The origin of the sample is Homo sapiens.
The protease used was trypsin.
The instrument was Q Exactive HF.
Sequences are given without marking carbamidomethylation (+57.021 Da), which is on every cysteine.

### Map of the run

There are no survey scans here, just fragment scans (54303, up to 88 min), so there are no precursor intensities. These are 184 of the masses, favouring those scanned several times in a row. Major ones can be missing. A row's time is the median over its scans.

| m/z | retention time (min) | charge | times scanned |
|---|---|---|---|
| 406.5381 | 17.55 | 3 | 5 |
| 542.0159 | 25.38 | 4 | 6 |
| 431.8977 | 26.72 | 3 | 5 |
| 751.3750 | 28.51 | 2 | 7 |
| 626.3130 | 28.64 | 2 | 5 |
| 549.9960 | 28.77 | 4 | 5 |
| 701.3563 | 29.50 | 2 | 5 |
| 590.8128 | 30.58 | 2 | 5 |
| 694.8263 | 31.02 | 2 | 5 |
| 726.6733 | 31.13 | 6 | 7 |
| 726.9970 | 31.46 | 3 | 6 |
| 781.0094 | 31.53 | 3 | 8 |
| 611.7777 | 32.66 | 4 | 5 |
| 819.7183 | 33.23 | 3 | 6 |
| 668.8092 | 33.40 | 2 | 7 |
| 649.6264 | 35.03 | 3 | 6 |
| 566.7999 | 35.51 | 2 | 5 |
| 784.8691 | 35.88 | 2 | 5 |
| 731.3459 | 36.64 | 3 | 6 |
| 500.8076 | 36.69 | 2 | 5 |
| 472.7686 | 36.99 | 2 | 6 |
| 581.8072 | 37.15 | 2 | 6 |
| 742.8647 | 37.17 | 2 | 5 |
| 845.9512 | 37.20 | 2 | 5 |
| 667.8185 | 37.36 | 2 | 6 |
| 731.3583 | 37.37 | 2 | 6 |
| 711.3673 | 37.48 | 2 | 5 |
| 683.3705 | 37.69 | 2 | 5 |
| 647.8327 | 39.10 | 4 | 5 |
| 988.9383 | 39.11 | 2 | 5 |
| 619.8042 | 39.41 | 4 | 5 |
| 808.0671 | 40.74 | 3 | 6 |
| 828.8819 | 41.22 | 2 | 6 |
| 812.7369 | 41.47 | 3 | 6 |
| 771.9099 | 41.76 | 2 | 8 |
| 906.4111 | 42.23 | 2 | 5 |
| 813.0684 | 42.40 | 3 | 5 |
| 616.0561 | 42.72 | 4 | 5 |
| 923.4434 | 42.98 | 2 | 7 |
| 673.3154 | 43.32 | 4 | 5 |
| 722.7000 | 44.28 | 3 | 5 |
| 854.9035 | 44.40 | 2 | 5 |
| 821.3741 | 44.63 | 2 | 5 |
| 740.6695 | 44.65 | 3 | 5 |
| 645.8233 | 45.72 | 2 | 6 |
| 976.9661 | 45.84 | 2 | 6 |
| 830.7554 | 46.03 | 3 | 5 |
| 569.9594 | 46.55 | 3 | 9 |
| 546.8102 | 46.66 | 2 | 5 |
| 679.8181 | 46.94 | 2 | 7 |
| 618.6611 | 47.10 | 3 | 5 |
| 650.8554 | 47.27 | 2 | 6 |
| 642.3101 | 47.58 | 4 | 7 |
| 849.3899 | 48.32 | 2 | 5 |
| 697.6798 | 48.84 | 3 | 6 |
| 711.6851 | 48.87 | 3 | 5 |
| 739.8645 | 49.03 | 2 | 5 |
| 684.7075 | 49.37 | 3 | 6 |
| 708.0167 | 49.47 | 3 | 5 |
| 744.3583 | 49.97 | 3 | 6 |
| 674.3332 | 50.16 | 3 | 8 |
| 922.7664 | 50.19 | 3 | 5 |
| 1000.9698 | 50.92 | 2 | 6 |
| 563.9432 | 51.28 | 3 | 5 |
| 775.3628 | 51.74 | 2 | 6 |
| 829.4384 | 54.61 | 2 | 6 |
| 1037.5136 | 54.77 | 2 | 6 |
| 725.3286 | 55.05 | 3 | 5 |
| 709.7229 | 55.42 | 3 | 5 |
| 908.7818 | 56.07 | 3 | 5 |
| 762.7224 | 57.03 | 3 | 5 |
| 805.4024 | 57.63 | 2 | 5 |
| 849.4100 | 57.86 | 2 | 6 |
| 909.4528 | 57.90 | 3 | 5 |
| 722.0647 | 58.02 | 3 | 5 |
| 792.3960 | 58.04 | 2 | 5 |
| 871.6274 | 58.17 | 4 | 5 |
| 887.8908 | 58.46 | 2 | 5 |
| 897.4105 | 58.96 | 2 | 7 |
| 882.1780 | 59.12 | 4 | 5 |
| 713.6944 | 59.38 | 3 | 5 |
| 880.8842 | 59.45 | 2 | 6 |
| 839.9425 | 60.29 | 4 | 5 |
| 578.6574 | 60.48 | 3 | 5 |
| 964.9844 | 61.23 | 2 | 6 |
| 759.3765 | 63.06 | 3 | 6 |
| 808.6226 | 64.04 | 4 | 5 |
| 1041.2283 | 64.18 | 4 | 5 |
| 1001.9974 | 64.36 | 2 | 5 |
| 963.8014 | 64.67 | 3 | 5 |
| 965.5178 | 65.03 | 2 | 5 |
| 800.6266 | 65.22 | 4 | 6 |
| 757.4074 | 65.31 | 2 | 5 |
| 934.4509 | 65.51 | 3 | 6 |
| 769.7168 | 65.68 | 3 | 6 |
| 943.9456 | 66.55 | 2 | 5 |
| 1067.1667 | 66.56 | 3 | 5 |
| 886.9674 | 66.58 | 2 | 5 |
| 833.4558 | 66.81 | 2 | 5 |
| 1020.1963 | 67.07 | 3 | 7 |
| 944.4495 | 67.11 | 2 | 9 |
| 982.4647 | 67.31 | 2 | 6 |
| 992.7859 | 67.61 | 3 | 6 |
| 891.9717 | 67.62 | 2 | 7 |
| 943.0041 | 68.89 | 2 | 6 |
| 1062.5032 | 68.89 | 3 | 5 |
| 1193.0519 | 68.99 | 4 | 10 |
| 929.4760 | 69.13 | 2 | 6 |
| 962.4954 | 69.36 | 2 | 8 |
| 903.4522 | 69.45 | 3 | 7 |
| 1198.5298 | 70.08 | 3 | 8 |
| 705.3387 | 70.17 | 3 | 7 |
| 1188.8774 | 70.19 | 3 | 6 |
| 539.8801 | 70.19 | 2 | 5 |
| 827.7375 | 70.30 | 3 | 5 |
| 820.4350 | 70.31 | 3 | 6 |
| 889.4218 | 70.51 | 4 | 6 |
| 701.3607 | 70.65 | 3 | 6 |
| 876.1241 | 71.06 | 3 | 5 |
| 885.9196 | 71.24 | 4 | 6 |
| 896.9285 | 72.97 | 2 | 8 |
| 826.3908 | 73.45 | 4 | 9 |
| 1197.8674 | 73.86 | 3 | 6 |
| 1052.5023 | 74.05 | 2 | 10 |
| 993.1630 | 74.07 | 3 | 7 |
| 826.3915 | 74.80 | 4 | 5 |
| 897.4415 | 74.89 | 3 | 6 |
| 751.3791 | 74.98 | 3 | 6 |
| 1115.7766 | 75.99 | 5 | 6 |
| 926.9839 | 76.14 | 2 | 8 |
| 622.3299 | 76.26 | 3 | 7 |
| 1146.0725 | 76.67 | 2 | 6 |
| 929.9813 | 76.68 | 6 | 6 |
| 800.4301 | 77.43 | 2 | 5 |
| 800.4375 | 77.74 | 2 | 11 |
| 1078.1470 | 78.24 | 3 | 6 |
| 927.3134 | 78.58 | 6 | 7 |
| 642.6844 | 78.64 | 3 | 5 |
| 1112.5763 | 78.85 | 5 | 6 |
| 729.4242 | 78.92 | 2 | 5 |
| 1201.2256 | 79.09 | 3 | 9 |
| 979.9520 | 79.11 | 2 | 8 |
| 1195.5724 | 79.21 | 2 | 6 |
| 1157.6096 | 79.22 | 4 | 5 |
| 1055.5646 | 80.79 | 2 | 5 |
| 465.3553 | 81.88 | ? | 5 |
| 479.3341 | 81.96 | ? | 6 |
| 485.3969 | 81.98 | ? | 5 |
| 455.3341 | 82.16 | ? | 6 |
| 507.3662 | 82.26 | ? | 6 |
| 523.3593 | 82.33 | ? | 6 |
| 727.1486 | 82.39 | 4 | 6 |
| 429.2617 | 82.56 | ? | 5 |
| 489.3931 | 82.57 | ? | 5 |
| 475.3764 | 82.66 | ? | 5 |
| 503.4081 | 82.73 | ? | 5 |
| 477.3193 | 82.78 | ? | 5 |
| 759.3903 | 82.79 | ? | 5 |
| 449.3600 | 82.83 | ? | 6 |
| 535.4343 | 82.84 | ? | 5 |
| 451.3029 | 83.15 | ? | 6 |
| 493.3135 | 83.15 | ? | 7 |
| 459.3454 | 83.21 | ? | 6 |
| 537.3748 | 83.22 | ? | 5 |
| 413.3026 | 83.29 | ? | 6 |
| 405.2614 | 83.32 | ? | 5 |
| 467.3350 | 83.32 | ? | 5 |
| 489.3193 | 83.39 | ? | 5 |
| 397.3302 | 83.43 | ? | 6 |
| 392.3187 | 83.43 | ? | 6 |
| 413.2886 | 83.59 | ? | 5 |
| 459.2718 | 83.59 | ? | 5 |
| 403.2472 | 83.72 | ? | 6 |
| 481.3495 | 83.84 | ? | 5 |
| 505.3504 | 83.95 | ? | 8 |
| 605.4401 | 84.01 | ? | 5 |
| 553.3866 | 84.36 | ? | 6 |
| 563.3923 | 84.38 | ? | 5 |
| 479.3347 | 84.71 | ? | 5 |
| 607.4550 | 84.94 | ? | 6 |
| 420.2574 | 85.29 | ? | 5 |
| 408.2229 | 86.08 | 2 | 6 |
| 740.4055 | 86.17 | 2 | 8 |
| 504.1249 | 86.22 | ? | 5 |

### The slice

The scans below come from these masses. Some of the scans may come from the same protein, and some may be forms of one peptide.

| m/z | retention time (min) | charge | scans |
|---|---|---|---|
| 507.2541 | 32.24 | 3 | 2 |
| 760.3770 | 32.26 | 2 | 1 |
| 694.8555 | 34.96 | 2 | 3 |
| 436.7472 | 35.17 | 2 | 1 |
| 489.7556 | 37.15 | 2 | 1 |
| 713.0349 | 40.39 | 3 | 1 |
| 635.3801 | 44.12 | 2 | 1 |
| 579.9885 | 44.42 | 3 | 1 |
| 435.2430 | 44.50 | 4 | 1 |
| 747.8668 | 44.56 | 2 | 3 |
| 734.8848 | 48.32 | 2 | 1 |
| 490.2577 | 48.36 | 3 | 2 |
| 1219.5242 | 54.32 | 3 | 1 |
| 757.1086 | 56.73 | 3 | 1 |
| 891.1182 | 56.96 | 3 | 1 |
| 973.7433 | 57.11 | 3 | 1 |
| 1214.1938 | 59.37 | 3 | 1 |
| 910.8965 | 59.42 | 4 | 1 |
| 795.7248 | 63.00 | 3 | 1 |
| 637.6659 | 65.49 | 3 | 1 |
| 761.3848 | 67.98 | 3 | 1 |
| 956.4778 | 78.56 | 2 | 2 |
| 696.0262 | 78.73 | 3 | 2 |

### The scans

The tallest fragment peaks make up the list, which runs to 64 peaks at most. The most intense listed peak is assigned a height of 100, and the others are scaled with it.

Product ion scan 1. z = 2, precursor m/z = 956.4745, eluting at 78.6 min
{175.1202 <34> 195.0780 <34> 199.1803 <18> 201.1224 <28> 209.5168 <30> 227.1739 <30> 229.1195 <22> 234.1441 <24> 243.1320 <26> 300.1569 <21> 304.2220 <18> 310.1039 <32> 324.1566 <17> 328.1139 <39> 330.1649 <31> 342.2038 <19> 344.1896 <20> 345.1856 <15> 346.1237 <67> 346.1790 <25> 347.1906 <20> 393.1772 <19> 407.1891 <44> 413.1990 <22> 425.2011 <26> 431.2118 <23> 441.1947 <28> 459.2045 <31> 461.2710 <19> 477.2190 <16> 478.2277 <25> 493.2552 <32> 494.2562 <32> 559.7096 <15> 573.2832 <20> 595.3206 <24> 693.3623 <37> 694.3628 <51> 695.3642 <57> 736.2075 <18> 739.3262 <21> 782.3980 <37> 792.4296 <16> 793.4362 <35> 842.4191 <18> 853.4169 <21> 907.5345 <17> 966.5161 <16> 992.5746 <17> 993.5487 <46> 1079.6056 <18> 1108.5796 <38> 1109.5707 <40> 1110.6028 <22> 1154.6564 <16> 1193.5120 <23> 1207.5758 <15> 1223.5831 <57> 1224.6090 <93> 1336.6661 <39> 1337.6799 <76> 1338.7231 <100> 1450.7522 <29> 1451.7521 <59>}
Annotated peaks: no ion series assigned
Sequence: unidentified

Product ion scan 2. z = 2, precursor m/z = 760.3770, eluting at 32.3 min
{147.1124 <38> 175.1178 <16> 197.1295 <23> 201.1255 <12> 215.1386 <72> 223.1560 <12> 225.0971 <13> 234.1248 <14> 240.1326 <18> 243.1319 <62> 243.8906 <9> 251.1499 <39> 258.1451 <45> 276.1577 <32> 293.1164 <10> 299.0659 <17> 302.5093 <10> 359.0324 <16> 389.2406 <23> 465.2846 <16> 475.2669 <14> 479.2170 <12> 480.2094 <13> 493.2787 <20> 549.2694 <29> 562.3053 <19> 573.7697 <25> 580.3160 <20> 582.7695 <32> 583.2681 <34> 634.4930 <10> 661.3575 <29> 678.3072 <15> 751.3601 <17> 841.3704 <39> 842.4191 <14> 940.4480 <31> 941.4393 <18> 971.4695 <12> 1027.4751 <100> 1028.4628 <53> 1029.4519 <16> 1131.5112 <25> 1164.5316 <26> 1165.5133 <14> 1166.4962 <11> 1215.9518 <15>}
Annotated peaks: 147.1124: y1+; 215.1386: a2+; 223.1560: LH-CO internal; 225.0971: HS internal; 243.1319: b2+; 251.1499: LH internal; 258.1451: y2-H2O+; 276.1577: y2+; 389.2406: y3+; 465.2846: a4+; 475.2669: b4-H2O+; 493.2787: b4+; 549.2694: y4+; 562.3053: b5-H2O+; 573.7697: y9-H2O++; 580.3160: b5+; 582.7695: y9++; 583.2681: y9++ M+1; 661.3575: b6-H2O+; 678.3072: y5+; 751.3601: precursor-H2O++; 841.3704: y6+; 940.4480: y7+; 971.4695: b8+; 1027.4751: y8+; 1131.5112: b9+; 1164.5316: y9+
Sequence: EILHSVYECIEK (near certain, 99%)

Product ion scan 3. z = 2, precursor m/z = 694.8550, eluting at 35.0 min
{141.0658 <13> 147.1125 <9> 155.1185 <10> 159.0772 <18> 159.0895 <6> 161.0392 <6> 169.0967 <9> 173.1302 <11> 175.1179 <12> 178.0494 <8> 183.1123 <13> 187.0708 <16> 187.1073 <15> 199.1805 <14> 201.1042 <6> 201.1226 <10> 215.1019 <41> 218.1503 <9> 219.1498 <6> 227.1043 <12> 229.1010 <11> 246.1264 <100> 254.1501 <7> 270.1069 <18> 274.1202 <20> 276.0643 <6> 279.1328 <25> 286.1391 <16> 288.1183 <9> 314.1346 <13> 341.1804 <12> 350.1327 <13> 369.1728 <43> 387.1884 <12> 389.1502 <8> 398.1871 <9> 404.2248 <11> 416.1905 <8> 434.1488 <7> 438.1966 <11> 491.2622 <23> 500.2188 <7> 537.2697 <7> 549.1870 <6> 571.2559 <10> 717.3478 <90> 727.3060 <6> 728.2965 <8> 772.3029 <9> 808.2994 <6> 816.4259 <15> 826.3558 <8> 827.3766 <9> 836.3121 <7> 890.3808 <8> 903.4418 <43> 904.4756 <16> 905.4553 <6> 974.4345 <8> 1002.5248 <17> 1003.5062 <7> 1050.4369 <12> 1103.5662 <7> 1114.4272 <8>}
Annotated peaks: 147.1125: y1+; 159.0895: immonium W; 187.1073: a2+; 201.1226: y2-NH3+; 215.1019: b2+; 218.1503: y2+; 270.1069: DAT-H2O internal; 286.1391: b3+; 288.1183: DAT internal; 314.1346: PES internal; 369.1728: b4-H2O+; 387.1884: b4+; 404.2248: y3+; 491.2622: y4+; 717.3478: y6+; 816.4259: y7+; 903.4418: y8+; 1002.5248: y9+; 1103.5662: y10+
Sequence: VDATVSVPESWAK (near certain, 99%)

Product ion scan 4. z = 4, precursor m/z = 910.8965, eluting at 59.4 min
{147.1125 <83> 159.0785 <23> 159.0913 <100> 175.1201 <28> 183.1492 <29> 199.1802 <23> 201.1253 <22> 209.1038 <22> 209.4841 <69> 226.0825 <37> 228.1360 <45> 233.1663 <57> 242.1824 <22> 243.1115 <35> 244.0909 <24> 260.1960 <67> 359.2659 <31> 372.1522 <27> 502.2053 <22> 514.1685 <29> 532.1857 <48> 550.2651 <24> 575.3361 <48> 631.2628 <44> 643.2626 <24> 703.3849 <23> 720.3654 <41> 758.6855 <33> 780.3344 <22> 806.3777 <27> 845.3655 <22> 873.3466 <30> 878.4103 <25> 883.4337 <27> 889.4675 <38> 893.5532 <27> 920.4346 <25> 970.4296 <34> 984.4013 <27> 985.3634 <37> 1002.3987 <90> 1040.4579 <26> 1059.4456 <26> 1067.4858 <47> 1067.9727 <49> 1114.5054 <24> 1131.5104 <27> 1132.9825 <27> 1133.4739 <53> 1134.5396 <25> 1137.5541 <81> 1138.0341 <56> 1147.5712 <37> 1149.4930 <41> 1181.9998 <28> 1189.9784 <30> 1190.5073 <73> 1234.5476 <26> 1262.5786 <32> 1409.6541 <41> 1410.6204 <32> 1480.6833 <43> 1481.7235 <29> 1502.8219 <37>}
Annotated peaks: 147.1125: y1+; 159.0785: b2+; 159.0913: immonium W; 209.1038: AH internal; 226.0825: NE-H2O internal; 244.0909: NE internal; 260.1960: y2+; 359.2659: y3+; 372.1522: NQE internal; 514.1685: b5-H2O+; 532.1857: b5+; 575.3361: y5+; 631.2628: b6+; 703.3849: y6+; 845.3655: a8+; 873.3466: b8+; 889.4675: y7+; 984.4013: b9-H2O+; 985.3634: b9-NH3+; 1002.3987: b9+; 1067.4858: y18++; 1132.9825: y19++; 1147.5712: y9+; 1189.9784: b21++; 1234.5476: a11+; 1262.5786: b11+; 1409.6541: y11+; 1480.6833: y12+
Sequence: TGDEEVNQEFINMNESDAHAFDEEWQSEVLK (near certain, 99%)

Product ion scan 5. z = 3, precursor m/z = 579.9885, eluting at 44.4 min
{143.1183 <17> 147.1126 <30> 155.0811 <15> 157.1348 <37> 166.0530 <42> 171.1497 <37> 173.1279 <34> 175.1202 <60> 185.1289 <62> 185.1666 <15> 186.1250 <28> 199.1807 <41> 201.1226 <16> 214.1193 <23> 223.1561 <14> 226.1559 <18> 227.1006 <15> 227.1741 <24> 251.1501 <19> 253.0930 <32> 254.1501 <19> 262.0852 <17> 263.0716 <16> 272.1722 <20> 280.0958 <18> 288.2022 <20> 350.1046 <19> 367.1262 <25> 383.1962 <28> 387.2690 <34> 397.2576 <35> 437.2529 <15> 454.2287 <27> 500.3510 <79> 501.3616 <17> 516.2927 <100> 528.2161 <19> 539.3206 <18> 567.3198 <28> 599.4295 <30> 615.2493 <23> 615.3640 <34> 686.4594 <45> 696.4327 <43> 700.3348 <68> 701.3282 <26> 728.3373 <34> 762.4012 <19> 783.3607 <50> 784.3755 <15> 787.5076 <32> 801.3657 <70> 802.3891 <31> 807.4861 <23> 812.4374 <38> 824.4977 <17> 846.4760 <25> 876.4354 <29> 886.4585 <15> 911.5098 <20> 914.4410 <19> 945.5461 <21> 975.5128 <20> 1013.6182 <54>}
Annotated peaks: 147.1126: y1+; 397.2576: y3+; 696.4327: y6+; 700.3348: b6+; 783.3607: b7-H2O+; 801.3657: b7+; 807.4861: y7-NH3+; 824.4977: y7+; 886.4585: a8+; 914.4410: b8+
Sequence: LRDAEDTLQSLVHIK (very likely, 90%)

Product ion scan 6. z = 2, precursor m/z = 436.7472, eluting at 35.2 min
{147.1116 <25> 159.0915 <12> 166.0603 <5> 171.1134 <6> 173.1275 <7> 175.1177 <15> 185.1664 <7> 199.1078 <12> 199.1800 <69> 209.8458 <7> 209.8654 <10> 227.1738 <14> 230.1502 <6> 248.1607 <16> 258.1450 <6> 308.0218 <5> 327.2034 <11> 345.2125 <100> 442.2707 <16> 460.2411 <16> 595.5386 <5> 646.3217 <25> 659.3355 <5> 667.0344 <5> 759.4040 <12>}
Annotated peaks: 147.1116: y1+; 159.0915: immonium W; 171.1134: PT-CO internal; 199.1078: PT internal; 199.1800: a2+; 227.1738: b2+; 230.1502: y2-H2O+; 248.1607: y2+; 327.2034: y3-H2O+; 345.2125: y3+; 460.2411: y4+; 646.3217: y5+; 759.4040: y6+
Sequence: LLWDPTK (near certain, 99%)

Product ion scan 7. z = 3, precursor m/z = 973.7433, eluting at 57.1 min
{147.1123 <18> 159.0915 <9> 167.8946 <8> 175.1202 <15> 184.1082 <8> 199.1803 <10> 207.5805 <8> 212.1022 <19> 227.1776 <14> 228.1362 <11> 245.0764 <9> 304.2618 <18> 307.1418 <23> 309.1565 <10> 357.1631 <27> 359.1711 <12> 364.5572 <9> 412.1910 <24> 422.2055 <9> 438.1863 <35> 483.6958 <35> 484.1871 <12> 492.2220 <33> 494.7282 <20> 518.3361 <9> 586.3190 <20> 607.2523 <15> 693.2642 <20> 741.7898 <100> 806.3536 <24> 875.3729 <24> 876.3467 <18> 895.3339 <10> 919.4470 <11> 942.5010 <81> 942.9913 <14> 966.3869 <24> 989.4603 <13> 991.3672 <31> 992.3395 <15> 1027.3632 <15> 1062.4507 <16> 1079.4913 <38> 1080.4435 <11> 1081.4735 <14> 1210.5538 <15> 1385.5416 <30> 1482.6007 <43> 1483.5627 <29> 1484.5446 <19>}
Annotated peaks: 147.1123: y1+; 307.1418: y2+; 309.1565: NPP internal; 357.1631: b3+; 359.1711: PNF internal; 492.2220: y4+; 607.2523: y5+; 693.2642: y11++; 741.7898: y12++; 806.3536: b7+; 966.3869: b8+; 1027.3632: y8+; 1062.4507: b9-NH3+; 1385.5416: y11+; 1482.6007: y12+
Sequence: CPVTYGQCLMLNPPNFCEMDGQCK (very likely, 90%)

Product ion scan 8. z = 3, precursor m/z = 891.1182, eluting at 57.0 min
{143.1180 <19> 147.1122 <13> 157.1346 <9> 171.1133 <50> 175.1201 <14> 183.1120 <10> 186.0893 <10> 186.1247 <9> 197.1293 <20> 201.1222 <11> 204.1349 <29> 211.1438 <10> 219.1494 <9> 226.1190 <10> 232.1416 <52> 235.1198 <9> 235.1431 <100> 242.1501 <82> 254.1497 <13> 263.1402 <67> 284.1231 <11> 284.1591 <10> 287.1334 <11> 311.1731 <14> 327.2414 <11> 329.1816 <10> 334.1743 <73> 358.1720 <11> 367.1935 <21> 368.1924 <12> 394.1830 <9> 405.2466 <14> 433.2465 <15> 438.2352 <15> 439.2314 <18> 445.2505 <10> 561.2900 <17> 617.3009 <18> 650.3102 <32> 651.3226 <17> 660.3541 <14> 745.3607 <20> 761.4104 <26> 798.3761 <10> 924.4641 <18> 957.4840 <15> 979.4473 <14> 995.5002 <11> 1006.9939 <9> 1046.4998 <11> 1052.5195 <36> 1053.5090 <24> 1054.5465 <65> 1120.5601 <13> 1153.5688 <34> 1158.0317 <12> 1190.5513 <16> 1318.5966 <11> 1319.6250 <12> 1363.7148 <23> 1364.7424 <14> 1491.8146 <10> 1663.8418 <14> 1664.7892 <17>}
Annotated peaks: 143.1180: VA-CO internal; 171.1133: VA internal; 175.1201: y1+; 183.1120: TV-H2O internal; 201.1222: TV internal; 211.1438: PL internal; 226.1190: QP internal; 232.1416: y2+; 235.1198: PH internal; 235.1431: a2+; 263.1402: b2+; 334.1743: b3+; 405.2466: a4+; 433.2465: b4+; 439.2314: b8-H2O++; 445.2505: PPHI internal; 561.2900: y5+; 617.3009: PPHIGD internal; 660.3541: y6+; 761.4104: y7+; 924.4641: y8+; 957.4840: y18++; 995.5002: y9+; 1052.5195: y10+; 1054.5465: y20++; 1153.5688: y11+; 1363.7148: y13+; 1663.8418: y16+
Sequence: YVAVMPPHIGDQPLTGAYTVTLDGR (very likely, 90%)

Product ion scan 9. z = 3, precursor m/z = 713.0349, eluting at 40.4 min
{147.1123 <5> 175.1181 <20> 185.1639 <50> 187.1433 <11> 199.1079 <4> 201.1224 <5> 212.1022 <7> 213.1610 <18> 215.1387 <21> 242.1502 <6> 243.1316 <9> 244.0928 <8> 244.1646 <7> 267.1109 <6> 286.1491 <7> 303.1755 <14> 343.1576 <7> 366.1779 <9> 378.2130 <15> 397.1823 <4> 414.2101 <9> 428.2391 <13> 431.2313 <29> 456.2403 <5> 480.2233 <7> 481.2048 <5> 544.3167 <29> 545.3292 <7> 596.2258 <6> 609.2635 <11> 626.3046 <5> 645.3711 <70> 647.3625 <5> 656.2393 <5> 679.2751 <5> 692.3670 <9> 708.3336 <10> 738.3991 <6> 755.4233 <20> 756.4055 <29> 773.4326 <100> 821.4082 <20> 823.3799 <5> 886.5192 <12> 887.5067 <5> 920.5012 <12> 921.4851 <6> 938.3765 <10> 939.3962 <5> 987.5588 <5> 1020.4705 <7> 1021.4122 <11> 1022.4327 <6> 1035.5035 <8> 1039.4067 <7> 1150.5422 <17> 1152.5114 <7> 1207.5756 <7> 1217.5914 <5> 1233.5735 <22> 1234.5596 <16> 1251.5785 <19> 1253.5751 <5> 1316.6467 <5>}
Annotated peaks: 175.1181: y1+; 185.1639: a2+; 187.1433: TI-CO internal; 213.1610: b2+; 215.1387: TI internal; 242.1502: IQ internal; 244.0928: NE internal; 286.1491: y2-NH3+; 303.1755: y2+; 343.1576: VNE internal; 366.1779: EVH internal; 378.2130: y6-H2O++; 414.2101: y3-NH3+; 431.2313: y3+; 456.2403: b4+; 481.2048: HEVD internal; 544.3167: y4+; 626.3046: b11++; 645.3711: y5+; 692.3670: b6+; 755.4233: y6-H2O+; 756.4055: y6-NH3+; 773.4326: y6+; 821.4082: b7+; 886.5192: y7+; 920.5012: b8+; 987.5588: y8+; 1035.5035: b9+; 1150.5422: b10+; 1217.5914: y10+; 1233.5735: b11-H2O+; 1234.5596: b11-NH3+; 1251.5785: b11+
Sequence: LVNEVHEVDDTIQTLQQR (near certain, 99%)

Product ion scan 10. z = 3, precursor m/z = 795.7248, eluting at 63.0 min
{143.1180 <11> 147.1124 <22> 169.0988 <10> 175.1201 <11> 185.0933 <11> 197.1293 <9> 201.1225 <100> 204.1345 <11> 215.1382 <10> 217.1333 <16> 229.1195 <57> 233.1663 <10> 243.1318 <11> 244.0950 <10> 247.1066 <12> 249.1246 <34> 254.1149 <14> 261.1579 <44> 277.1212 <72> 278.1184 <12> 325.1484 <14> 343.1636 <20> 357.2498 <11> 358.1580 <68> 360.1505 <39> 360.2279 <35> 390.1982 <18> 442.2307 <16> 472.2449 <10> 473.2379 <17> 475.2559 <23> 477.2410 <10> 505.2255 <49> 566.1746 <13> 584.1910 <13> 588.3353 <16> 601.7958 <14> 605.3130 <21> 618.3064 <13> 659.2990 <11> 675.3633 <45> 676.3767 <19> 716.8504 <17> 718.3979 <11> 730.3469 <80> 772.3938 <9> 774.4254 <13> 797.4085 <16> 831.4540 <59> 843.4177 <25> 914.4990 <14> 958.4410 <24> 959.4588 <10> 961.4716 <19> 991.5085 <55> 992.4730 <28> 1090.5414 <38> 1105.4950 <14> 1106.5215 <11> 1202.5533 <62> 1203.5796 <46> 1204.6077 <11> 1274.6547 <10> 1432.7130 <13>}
Annotated peaks: 147.1124: y1+; 201.1225: a2+; 204.1345: y2+; 229.1195: b2+; 261.1579: y3+; 358.1580: b3+; 360.2279: y4+; 390.1982: IEF internal; 442.2307: PSSAV internal; 475.2559: y5+; 505.2255: b4+; 588.3353: y6+; 618.3064: b5+; 675.3633: y7+; 716.8504: y15++; 774.4254: y8+; 831.4540: y9+; 1090.5414: y11+; 1432.7130: y15+
Sequence: DIEFIYTAPSSAVCGVSLDVGGK (near certain, 99%)

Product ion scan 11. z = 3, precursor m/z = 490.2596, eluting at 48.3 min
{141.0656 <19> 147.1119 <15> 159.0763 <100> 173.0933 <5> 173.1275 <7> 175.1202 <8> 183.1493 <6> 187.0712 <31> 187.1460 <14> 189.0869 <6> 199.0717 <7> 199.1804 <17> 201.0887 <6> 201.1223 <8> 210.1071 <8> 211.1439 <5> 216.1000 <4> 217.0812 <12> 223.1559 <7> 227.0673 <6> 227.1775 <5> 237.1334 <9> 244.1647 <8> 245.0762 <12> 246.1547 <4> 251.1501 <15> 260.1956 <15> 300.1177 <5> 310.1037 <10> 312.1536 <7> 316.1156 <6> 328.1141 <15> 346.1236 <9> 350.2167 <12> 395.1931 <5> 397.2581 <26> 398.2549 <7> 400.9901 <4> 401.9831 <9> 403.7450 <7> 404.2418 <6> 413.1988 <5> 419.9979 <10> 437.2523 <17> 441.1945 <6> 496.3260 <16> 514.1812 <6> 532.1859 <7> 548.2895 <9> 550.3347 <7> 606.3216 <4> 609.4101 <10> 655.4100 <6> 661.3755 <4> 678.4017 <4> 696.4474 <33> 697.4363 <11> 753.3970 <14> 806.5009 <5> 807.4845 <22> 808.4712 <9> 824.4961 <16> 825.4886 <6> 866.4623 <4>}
Against scan 5, this peptide measures about 269.19 Da lighter. The peaks in common include scan 5's y1+, y3+, y6+ and y7+. Moved by the same mass: that scan's b7+ to 532.1859 (b5+ here).
Annotated peaks: 147.1119: y1+; 159.0763: a2+; 173.0933: AE-CO internal; 173.1275: SL-CO internal; 187.0712: b2+; 189.0869: DT-CO internal; 199.0717: DT-H2O internal; 201.0887: AE internal; 201.1223: SL internal; 216.1000: QS internal; 217.0812: DT internal; 223.1559: HI-CO internal; 227.0673: ED-H2O internal; 237.1334: VH internal; 245.0762: ED internal; 251.1501: HI internal; 260.1956: y2+; 316.1156: b3+; 328.1141: EDT-H2O internal; 346.1236: EDT internal; 350.2167: LVH internal; 397.2581: y3+; 403.7450: y7-H2O++; 404.2418: y7-NH3++; 437.2523: SLVH internal; 496.3260: y4+; 514.1812: b5-H2O+; 532.1859: b5+; 609.4101: y5+; 696.4474: y6+; 806.5009: y7-H2O+; 807.4845: y7-NH3+; 824.4961: y7+
Sequence: DAEDTLQSLVHIK (near certain, 99%)

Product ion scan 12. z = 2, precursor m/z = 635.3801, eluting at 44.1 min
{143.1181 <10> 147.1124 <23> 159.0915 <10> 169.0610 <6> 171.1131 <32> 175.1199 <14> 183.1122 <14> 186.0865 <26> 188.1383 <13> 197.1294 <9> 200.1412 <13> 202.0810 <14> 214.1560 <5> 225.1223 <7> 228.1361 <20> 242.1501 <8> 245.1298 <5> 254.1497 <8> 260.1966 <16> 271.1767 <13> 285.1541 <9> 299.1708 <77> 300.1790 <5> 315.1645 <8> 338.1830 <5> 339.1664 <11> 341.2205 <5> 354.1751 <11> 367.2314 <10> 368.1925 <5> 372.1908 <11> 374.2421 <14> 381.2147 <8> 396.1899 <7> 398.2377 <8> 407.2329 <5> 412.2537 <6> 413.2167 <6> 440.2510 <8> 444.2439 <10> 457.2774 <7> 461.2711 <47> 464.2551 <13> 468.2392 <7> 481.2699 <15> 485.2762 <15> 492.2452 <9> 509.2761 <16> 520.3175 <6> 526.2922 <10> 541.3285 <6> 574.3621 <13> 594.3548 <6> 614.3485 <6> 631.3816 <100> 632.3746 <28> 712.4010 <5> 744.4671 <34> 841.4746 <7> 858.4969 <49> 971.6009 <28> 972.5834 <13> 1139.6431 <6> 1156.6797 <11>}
Annotated peaks: 143.1181: a2+; 147.1124: y1+; 171.1131: b2+; 186.0865: GQ internal; 200.1412: LN-CO internal; 202.0810: SN internal; 214.1560: QL-CO internal; 228.1361: LN internal; 242.1501: QL internal; 260.1966: y2+; 271.1767: a3+; 285.1541: NIG internal; 299.1708: b3+; 315.1645: ISN internal; 341.2205: LNI internal; 372.1908: GISN internal; 374.2421: y3+; 398.2377: LNIG internal; 412.2537: b4+; 413.2167: GQLN internal; 444.2439: y4-NH3+; 461.2711: y4+; 509.2761: b5-NH3+; 526.2922: b5+; 541.3285: y10-H2O++; 574.3621: y5+; 614.3485: y6-NH3+; 631.3816: y6+; 744.4671: y7+; 841.4746: y8-NH3+; 858.4969: y8+; 971.6009: y9+; 1139.6431: y11-NH3+; 1156.6797: y11+
Sequence: LGQLNIGISNIK (near certain, 99%)

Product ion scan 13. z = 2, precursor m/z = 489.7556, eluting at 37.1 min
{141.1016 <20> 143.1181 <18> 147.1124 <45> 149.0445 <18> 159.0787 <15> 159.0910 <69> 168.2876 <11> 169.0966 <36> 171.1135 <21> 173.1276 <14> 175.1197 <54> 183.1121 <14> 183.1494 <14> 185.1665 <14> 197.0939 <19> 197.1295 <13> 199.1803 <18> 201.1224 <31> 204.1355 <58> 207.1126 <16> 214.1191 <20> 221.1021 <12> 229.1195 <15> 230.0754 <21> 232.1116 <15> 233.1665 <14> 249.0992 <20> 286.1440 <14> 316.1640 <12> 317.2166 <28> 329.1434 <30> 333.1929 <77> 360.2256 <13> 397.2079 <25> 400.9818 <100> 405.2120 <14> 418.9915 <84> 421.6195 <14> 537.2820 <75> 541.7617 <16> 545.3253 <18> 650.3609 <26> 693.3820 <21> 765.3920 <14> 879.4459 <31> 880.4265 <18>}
Annotated peaks: 147.1124: y1+; 159.0910: immonium W; 197.0939: b2-NH3+; 214.1191: b2+; 316.1640: y2-NH3+; 329.1434: b3+; 333.1929: y2+; 537.2820: y4+; 650.3609: y5+; 765.3920: y6+; 879.4459: y7+
Sequence: VNDIGFWK (near certain, 99%)

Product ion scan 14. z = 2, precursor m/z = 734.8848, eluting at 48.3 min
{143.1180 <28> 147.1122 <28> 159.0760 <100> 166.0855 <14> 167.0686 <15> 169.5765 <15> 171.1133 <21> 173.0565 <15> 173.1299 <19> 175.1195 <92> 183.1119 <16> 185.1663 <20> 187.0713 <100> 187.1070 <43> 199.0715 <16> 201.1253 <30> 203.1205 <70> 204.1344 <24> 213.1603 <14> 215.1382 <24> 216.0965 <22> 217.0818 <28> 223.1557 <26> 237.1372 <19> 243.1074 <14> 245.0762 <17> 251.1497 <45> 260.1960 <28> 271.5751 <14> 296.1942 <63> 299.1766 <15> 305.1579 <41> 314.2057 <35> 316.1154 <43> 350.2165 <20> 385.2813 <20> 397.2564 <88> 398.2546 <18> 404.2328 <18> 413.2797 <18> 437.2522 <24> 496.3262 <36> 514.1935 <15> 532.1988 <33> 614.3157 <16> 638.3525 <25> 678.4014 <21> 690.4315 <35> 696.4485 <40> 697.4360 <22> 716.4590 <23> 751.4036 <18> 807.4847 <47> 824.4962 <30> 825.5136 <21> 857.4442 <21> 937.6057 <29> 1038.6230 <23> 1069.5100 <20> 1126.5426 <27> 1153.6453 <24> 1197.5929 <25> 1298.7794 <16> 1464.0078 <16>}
The same neutral mass as scan 11, at another charge and at about the same time. Recurring here: that scan's b3+, b5+, y1+, y2+, y3+, y4+, y6+ and y7+.
Annotated peaks: 147.1122: y1+; 159.0760: a2+; 187.0713: b2+; 260.1960: y2+; 316.1154: b3+; 350.2165: LVH internal; 397.2564: y3+; 404.2328: y7-NH3++; 437.2522: SLVH internal; 496.3262: y4+; 532.1988: b5+; 696.4485: y6+; 807.4847: y7-NH3+; 824.4962: y7+; 1038.6230: y9+; 1153.6453: y10+
Sequence: DAEDTLQSLVHIK (near certain, 99%)

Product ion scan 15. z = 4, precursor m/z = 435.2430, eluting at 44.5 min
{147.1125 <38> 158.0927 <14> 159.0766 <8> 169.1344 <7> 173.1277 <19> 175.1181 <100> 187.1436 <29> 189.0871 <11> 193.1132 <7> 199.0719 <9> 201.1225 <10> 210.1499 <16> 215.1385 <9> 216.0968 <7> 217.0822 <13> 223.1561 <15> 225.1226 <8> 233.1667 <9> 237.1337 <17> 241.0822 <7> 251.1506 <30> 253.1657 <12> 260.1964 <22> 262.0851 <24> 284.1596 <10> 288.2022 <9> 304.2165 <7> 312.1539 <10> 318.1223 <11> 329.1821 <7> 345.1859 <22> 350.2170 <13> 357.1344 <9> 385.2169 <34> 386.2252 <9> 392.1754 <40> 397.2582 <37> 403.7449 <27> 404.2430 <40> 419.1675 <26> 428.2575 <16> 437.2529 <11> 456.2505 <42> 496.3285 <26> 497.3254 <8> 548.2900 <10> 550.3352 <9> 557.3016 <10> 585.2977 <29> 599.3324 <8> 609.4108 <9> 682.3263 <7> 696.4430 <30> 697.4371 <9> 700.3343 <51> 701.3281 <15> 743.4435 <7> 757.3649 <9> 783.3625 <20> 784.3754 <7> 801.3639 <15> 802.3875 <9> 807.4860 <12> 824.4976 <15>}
The same neutral mass as scan 5, in a different charge state and at about the same time. Recurring here: that scan's b6+, b7+, y1+, y3+, y6+ and y7+.
Annotated peaks: 147.1125: y1+; 173.1277: SL-CO internal; 187.1436: TL-CO internal; 189.0871: DT-CO internal; 193.1132: b3++; 199.0719: DT-H2O internal; 201.1225: SL internal; 215.1385: TL internal; 216.0968: QS internal; 217.0822: DT internal; 223.1561: HI-CO internal; 237.1337: VH internal; 251.1506: HI internal; 253.1657: b2-NH3+; 260.1964: y2+; 329.1821: LQS internal; 350.2170: LVH internal; 385.2169: b3+; 397.2582: y3+; 403.7449: y7-H2O++; 404.2430: y7-NH3++; 428.2575: a4+; 437.2529: SLVH internal; 456.2505: b4+; 496.3285: y4+; 557.3016: a5+; 585.2977: b5+; 609.4108: y5+; 682.3263: b6-H2O+; 696.4430: y6+; 700.3343: b6+; 783.3625: b7-H2O+; 801.3639: b7+; 807.4860: y7-NH3+; 824.4976: y7+
Sequence: LRDAEDTLQSLVHIK (near certain, 99%)

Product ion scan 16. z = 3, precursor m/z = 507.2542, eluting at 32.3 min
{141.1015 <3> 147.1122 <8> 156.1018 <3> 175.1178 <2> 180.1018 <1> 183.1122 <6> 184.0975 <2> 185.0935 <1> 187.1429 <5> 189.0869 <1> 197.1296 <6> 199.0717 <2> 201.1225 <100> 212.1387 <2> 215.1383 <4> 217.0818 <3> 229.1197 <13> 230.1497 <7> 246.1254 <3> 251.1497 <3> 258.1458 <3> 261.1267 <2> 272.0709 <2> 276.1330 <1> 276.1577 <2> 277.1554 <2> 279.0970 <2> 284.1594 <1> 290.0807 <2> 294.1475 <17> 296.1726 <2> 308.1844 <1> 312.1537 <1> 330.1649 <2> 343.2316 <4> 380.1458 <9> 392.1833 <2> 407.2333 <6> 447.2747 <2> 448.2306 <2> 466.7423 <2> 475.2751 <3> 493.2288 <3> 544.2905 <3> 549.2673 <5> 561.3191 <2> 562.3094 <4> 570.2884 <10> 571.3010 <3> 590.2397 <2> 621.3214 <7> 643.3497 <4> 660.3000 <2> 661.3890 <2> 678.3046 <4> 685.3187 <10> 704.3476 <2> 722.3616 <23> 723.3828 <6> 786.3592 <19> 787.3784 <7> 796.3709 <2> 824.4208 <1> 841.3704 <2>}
Same neutral mass as scan 2, at another charge and at about the same time. Shared peaks include that scan's y1+, y2+, y4+, y5+ and y6+.
Annotated peaks: 147.1122: y1+; 215.1383: a2+; 258.1458: y2-H2O+; 276.1577: y2+; 549.2673: y4+; 660.3000: y5-H2O+; 678.3046: y5+; 824.4208: b7-H2O+; 841.3704: y6+
Sequence: EILHSVYECIEK (very likely, 90%)

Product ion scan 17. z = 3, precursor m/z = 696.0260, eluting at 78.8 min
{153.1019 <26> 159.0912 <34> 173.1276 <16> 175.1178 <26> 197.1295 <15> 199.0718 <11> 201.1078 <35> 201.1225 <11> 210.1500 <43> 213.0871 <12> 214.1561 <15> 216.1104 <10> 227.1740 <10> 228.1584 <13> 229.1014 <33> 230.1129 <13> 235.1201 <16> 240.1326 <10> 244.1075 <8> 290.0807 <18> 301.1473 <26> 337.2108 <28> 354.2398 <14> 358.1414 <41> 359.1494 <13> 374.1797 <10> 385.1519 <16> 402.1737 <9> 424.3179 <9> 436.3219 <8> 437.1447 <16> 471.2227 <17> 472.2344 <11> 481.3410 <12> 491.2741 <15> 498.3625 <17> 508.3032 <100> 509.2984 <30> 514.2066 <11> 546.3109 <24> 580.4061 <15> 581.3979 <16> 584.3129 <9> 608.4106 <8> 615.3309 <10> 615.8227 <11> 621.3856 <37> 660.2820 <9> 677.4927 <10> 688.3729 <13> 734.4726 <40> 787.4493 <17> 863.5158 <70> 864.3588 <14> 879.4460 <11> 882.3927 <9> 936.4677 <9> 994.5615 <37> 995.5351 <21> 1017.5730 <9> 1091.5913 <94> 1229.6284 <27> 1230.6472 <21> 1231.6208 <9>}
Annotated peaks: 175.1178: y1+; 201.1078: PM-CO internal; 214.1561: a2+; 229.1014: PM internal; 235.1201: PH internal; 290.0807: CE internal; 374.1797: a3+; 385.1519: b3-NH3+; 402.1737: b3+; 491.2741: y4-NH3+; 508.3032: y4+; 514.2066: b4-NH3+; 546.3109: y9++; 584.3129: PMEIL internal; 621.3856: y5+; 660.2820: b5-H2O+; 734.4726: y6+; 863.5158: y7+; 864.3588: b7-H2O+; 882.3927: b7+; 994.5615: y8+; 1091.5913: y9+
Sequence: QLCEFFGIPMEILPHVR (near certain, 99%)

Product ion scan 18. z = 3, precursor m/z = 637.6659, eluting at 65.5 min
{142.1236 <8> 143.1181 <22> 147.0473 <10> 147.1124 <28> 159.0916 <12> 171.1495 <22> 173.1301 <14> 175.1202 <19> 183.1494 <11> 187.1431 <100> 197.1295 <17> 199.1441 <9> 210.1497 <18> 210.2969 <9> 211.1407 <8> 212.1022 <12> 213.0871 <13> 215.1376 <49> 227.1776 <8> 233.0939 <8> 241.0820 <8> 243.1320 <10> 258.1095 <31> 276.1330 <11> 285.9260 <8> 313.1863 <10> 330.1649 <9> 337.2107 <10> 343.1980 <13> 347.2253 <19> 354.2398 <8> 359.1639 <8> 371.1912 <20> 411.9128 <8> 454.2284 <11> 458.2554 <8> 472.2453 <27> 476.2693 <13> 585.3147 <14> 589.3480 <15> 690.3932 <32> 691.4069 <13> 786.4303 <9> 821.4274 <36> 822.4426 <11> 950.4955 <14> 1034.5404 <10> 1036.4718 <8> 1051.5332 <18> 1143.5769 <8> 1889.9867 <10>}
Annotated peaks: 147.1124: y1+; 187.1431: a2+; 197.1295: b2-H2O+; 215.1376: b2+; 233.0939: MT internal; 243.1320: EI internal; 258.1095: QE internal; 276.1330: FQ internal; 330.1649: IES internal; 343.1980: b3+; 347.2253: y3+; 371.1912: LQE internal; 454.2284: b4-H2O+; 458.2554: y4-H2O+; 472.2453: b4+; 476.2693: y4+; 585.3147: b5+; 589.3480: y5+; 690.3932: y6+; 821.4274: y7+; 950.4955: y8+; 1051.5332: y9+
Sequence: TLQEIFQTEMTIESIK (near certain, 99%)

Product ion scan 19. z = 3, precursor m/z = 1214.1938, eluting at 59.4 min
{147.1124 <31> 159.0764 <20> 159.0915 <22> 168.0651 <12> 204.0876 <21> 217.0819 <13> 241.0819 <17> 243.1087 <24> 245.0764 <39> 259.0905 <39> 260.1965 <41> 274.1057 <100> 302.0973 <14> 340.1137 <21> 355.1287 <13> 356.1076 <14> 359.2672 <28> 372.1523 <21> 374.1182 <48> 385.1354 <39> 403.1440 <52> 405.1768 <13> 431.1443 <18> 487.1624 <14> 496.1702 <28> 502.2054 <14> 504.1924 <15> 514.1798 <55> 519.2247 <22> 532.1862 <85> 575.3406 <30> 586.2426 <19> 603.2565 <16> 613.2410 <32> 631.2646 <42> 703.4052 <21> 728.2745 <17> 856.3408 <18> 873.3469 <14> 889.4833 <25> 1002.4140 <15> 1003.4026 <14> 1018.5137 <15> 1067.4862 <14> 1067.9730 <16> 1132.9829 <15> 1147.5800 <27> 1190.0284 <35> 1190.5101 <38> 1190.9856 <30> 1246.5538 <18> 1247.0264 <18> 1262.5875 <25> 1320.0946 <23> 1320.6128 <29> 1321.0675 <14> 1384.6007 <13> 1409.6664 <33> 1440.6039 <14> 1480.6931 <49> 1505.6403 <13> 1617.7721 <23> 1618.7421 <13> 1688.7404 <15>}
The same neutral mass as scan 4, at another charge and at about the same time. Recurring here: that scan's y3+, y5+, y7+, y9+, y11+, y12+, y18++ and y19++.
Annotated peaks: 147.1124: y1+; 159.0764: b2+; 159.0915: immonium W; 217.0819: ES internal; 241.0819: EE-H2O internal; 243.1087: NQ internal; 245.0764: DE internal; 259.0905: EE internal; 260.1965: y2+; 274.1057: b3+; 302.0973: GDE internal; 356.1076: DEE-H2O internal; 359.2672: y3+; 372.1523: NQE internal; 374.1182: DEE internal; 385.1354: b4-H2O+; 403.1440: b4+; 405.1768: QEF internal; 431.1443: GDEE internal; 504.1924: a5+; 514.1798: b5-H2O+; 532.1862: b5+; 575.3406: y5+; 613.2410: b6-H2O+; 631.2646: b6+; 703.4052: y6+; 728.2745: b7-NH3+; 856.3408: b8-NH3+; 873.3469: b8+; 889.4833: y7+; 1002.4140: b9+; 1018.5137: y8+; 1067.4862: y18++; 1132.9829: y19++; 1147.5800: y9+; 1190.0284: y20++; 1246.5538: y21++; 1262.5875: y10+; 1320.0946: y22++; 1384.6007: y23++; 1409.6664: y11+; 1480.6931: y12+; 1505.6403: y25++; 1617.7721: y13+
Sequence: TGDEEVNQEFINMNESDAHAFDEEWQSEVLK (near certain, 99%)

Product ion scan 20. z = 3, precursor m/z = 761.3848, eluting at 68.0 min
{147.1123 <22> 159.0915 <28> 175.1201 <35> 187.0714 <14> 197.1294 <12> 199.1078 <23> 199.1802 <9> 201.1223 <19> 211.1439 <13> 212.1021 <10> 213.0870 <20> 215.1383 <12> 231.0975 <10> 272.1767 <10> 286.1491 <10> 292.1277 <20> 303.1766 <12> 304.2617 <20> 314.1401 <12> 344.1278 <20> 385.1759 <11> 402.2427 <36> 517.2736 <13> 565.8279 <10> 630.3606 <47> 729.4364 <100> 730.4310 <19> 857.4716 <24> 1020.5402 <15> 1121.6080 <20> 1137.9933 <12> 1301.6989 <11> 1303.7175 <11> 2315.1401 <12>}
Annotated peaks: 175.1201: y1+; 197.1294: LT-H2O internal; 201.1223: LS internal; 213.0870: b2-H2O+; 215.1383: LT internal; 231.0975: b2+; 286.1491: y2-NH3+; 292.1277: YQ internal; 303.1766: y2+; 344.1278: b3-H2O+; 402.2427: y3+; 517.2736: y4+; 630.3606: y5+; 729.4364: y6+; 857.4716: y7+; 1020.5402: y8+; 1121.6080: y9+; 1303.7175: y11-H2O+
Sequence: ETMLSDGLNSLTYQVLDVQR (near certain, 99%)

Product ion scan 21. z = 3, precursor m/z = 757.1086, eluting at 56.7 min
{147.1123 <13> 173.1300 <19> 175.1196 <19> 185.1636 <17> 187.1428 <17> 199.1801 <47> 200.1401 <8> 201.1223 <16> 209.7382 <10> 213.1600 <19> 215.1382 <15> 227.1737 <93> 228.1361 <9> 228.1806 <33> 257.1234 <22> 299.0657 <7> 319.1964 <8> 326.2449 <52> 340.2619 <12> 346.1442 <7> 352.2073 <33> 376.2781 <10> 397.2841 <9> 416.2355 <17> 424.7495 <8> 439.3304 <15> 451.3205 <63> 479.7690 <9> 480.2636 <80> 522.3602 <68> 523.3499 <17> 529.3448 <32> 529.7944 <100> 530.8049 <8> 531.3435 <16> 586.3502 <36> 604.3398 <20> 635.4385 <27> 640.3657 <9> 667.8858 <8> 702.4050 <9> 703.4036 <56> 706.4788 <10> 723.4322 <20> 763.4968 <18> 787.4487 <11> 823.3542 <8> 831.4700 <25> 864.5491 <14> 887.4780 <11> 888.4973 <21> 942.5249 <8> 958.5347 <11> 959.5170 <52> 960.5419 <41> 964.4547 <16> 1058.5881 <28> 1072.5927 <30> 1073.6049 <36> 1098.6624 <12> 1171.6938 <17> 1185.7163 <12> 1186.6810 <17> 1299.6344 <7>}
Annotated peaks: no ion series assigned
Sequence: no confident match

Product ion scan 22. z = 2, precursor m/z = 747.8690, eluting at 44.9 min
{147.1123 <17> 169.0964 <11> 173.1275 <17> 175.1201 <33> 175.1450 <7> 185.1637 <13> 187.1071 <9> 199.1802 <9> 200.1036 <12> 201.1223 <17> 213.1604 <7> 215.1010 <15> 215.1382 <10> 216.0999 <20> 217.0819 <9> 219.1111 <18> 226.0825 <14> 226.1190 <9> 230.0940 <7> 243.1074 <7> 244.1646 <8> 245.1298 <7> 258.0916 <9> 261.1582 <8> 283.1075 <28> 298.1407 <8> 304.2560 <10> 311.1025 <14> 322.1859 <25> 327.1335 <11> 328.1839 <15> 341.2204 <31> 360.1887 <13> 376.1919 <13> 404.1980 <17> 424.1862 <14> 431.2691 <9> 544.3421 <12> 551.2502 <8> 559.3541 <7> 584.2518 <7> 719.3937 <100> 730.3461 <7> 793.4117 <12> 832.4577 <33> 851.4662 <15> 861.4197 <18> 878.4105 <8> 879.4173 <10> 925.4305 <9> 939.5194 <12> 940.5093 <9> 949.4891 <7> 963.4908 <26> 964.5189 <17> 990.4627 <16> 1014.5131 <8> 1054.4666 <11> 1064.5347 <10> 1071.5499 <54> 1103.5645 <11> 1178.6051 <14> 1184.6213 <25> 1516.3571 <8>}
Annotated peaks: 169.0964: b2-H2O+; 175.1201: y1+; 187.1071: b2+; 298.1407: b3-H2O+; 360.1887: y6++; 376.1919: y3+; 719.3937: y6+; 832.4577: y7+; 963.4908: y8+; 1064.5347: y9+; 1178.6051: y10+
Sequence: VSENTMLPFVSNR at M+1 (likely, 65%); or VSEN[Deamidated]TMLPFVSNR (long shot, 25%)
Likely co-fragmented peptide: M[Oxidation]YLGYEYVTAIR (2+), giving 311.1025: b2+; 424.1862: b3+; 559.3541: y5+; 1014.5131: y8+; 1184.6213: y10+

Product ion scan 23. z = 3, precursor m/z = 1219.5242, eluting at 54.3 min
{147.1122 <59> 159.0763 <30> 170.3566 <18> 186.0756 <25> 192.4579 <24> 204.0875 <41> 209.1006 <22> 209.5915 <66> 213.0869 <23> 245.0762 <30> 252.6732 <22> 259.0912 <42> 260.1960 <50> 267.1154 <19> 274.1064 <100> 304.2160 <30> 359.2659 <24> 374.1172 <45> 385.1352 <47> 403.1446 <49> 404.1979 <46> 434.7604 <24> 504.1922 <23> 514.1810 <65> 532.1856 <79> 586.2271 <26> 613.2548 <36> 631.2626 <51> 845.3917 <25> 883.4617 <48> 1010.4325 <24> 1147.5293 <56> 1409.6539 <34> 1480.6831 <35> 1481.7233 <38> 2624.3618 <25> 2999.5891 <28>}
Relative to scan 19, the neutral mass is about 15.99 Da heavier. Recurring here: scan 19's b4+, b5+, b6+, y1+, y2+, y3+, y11+ and y12+.
Annotated peaks: 147.1122: y1+; 159.0763: b2+; 209.1006: AH internal; 245.0762: DE internal; 259.0912: EE internal; 260.1960: y2+; 274.1064: b3+; 359.2659: y3+; 374.1172: DEE internal; 385.1352: b4-H2O+; 403.1446: b4+; 504.1922: a5+; 514.1810: b5-H2O+; 532.1856: b5+; 613.2548: b6-H2O+; 631.2626: b6+; 1010.4325: y17++; 1409.6539: y11+; 1480.6831: y12+
Sequence: TGDEEVNQEFINM[Oxidation]NESDAHAFDEEWQSEVLK (very likely, 90%)

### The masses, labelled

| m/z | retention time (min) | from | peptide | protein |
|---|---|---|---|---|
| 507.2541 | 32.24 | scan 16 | EILHSVYECIEK | GK3 (or a close relative) |
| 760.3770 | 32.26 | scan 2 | EILHSVYECIEK | GK3 (or a close relative) |
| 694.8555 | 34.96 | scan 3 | VDATVSVPESWAK | TEKT3 |
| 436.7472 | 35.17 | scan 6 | LLWDPTK | BLVRB |
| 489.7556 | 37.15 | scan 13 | VNDIGFWK | TEKT3 |
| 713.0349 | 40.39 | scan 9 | LVNEVHEVDDTIQTLQQR | TEKT3 |
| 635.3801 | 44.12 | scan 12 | LGQLNIGISNIK | GK3 |
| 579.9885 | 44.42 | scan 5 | LRDAEDTLQSLVHIK | TEKT3 |
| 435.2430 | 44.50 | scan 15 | LRDAEDTLQSLVHIK | TEKT3 |
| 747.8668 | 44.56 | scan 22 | VSENTMLPFVSNR at M+1 (uncertain) | TEKT3 |
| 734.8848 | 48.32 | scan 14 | DAEDTLQSLVHIK | TEKT3 |
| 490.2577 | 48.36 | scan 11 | DAEDTLQSLVHIK | TEKT3 |
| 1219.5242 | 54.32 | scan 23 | TGDEEVNQEFINM[Oxidation]NESDAHAFDEEWQSEVLK | MLF1 |
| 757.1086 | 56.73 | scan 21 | not assigned | - |
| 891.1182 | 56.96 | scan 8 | YVAVMPPHIGDQPLTGAYTVTLDGR | BLVRB |
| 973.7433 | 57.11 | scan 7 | CPVTYGQCLMLNPPNFCEMDGQCK | SLPI |
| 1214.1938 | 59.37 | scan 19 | TGDEEVNQEFINMNESDAHAFDEEWQSEVLK | MLF1 |
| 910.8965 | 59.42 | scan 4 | TGDEEVNQEFINMNESDAHAFDEEWQSEVLK | MLF1 |
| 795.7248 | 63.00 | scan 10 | DIEFIYTAPSSAVCGVSLDVGGK | TIMP2 |
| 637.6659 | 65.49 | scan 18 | TLQEIFQTEMTIESIK | TEKT3 |
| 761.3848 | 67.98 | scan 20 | ETMLSDGLNSLTYQVLDVQR | B4GALT1 |
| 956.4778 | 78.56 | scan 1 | not assigned | - |
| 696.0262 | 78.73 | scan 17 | QLCEFFGIPMEILPHVR | GK3 |

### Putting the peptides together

- Scans 2, 12, 16 and 17: 3 peptides of Glycerol kinase 3 (GK3, Q14409). These scans cover residues 59-70, 75-86 and 218-234 of its 553 residues. 1 of the peptides could also come from a close relative.
- Scans 3, 5, 9, 11, 13, 14, 15, 18 and 22: 7 peptides of Tektin-3 (TEKT3, Q9BXF9). These scans cover residues 75-87, 150-157, 290-302, 368-383 and 420-452 of its 490 residues.
- Scans 6 and 8: 2 peptides of Flavin reductase (NADPH) (BLVRB, P30043). These scans cover residues 114-120 and 146-170 of its 206 residues.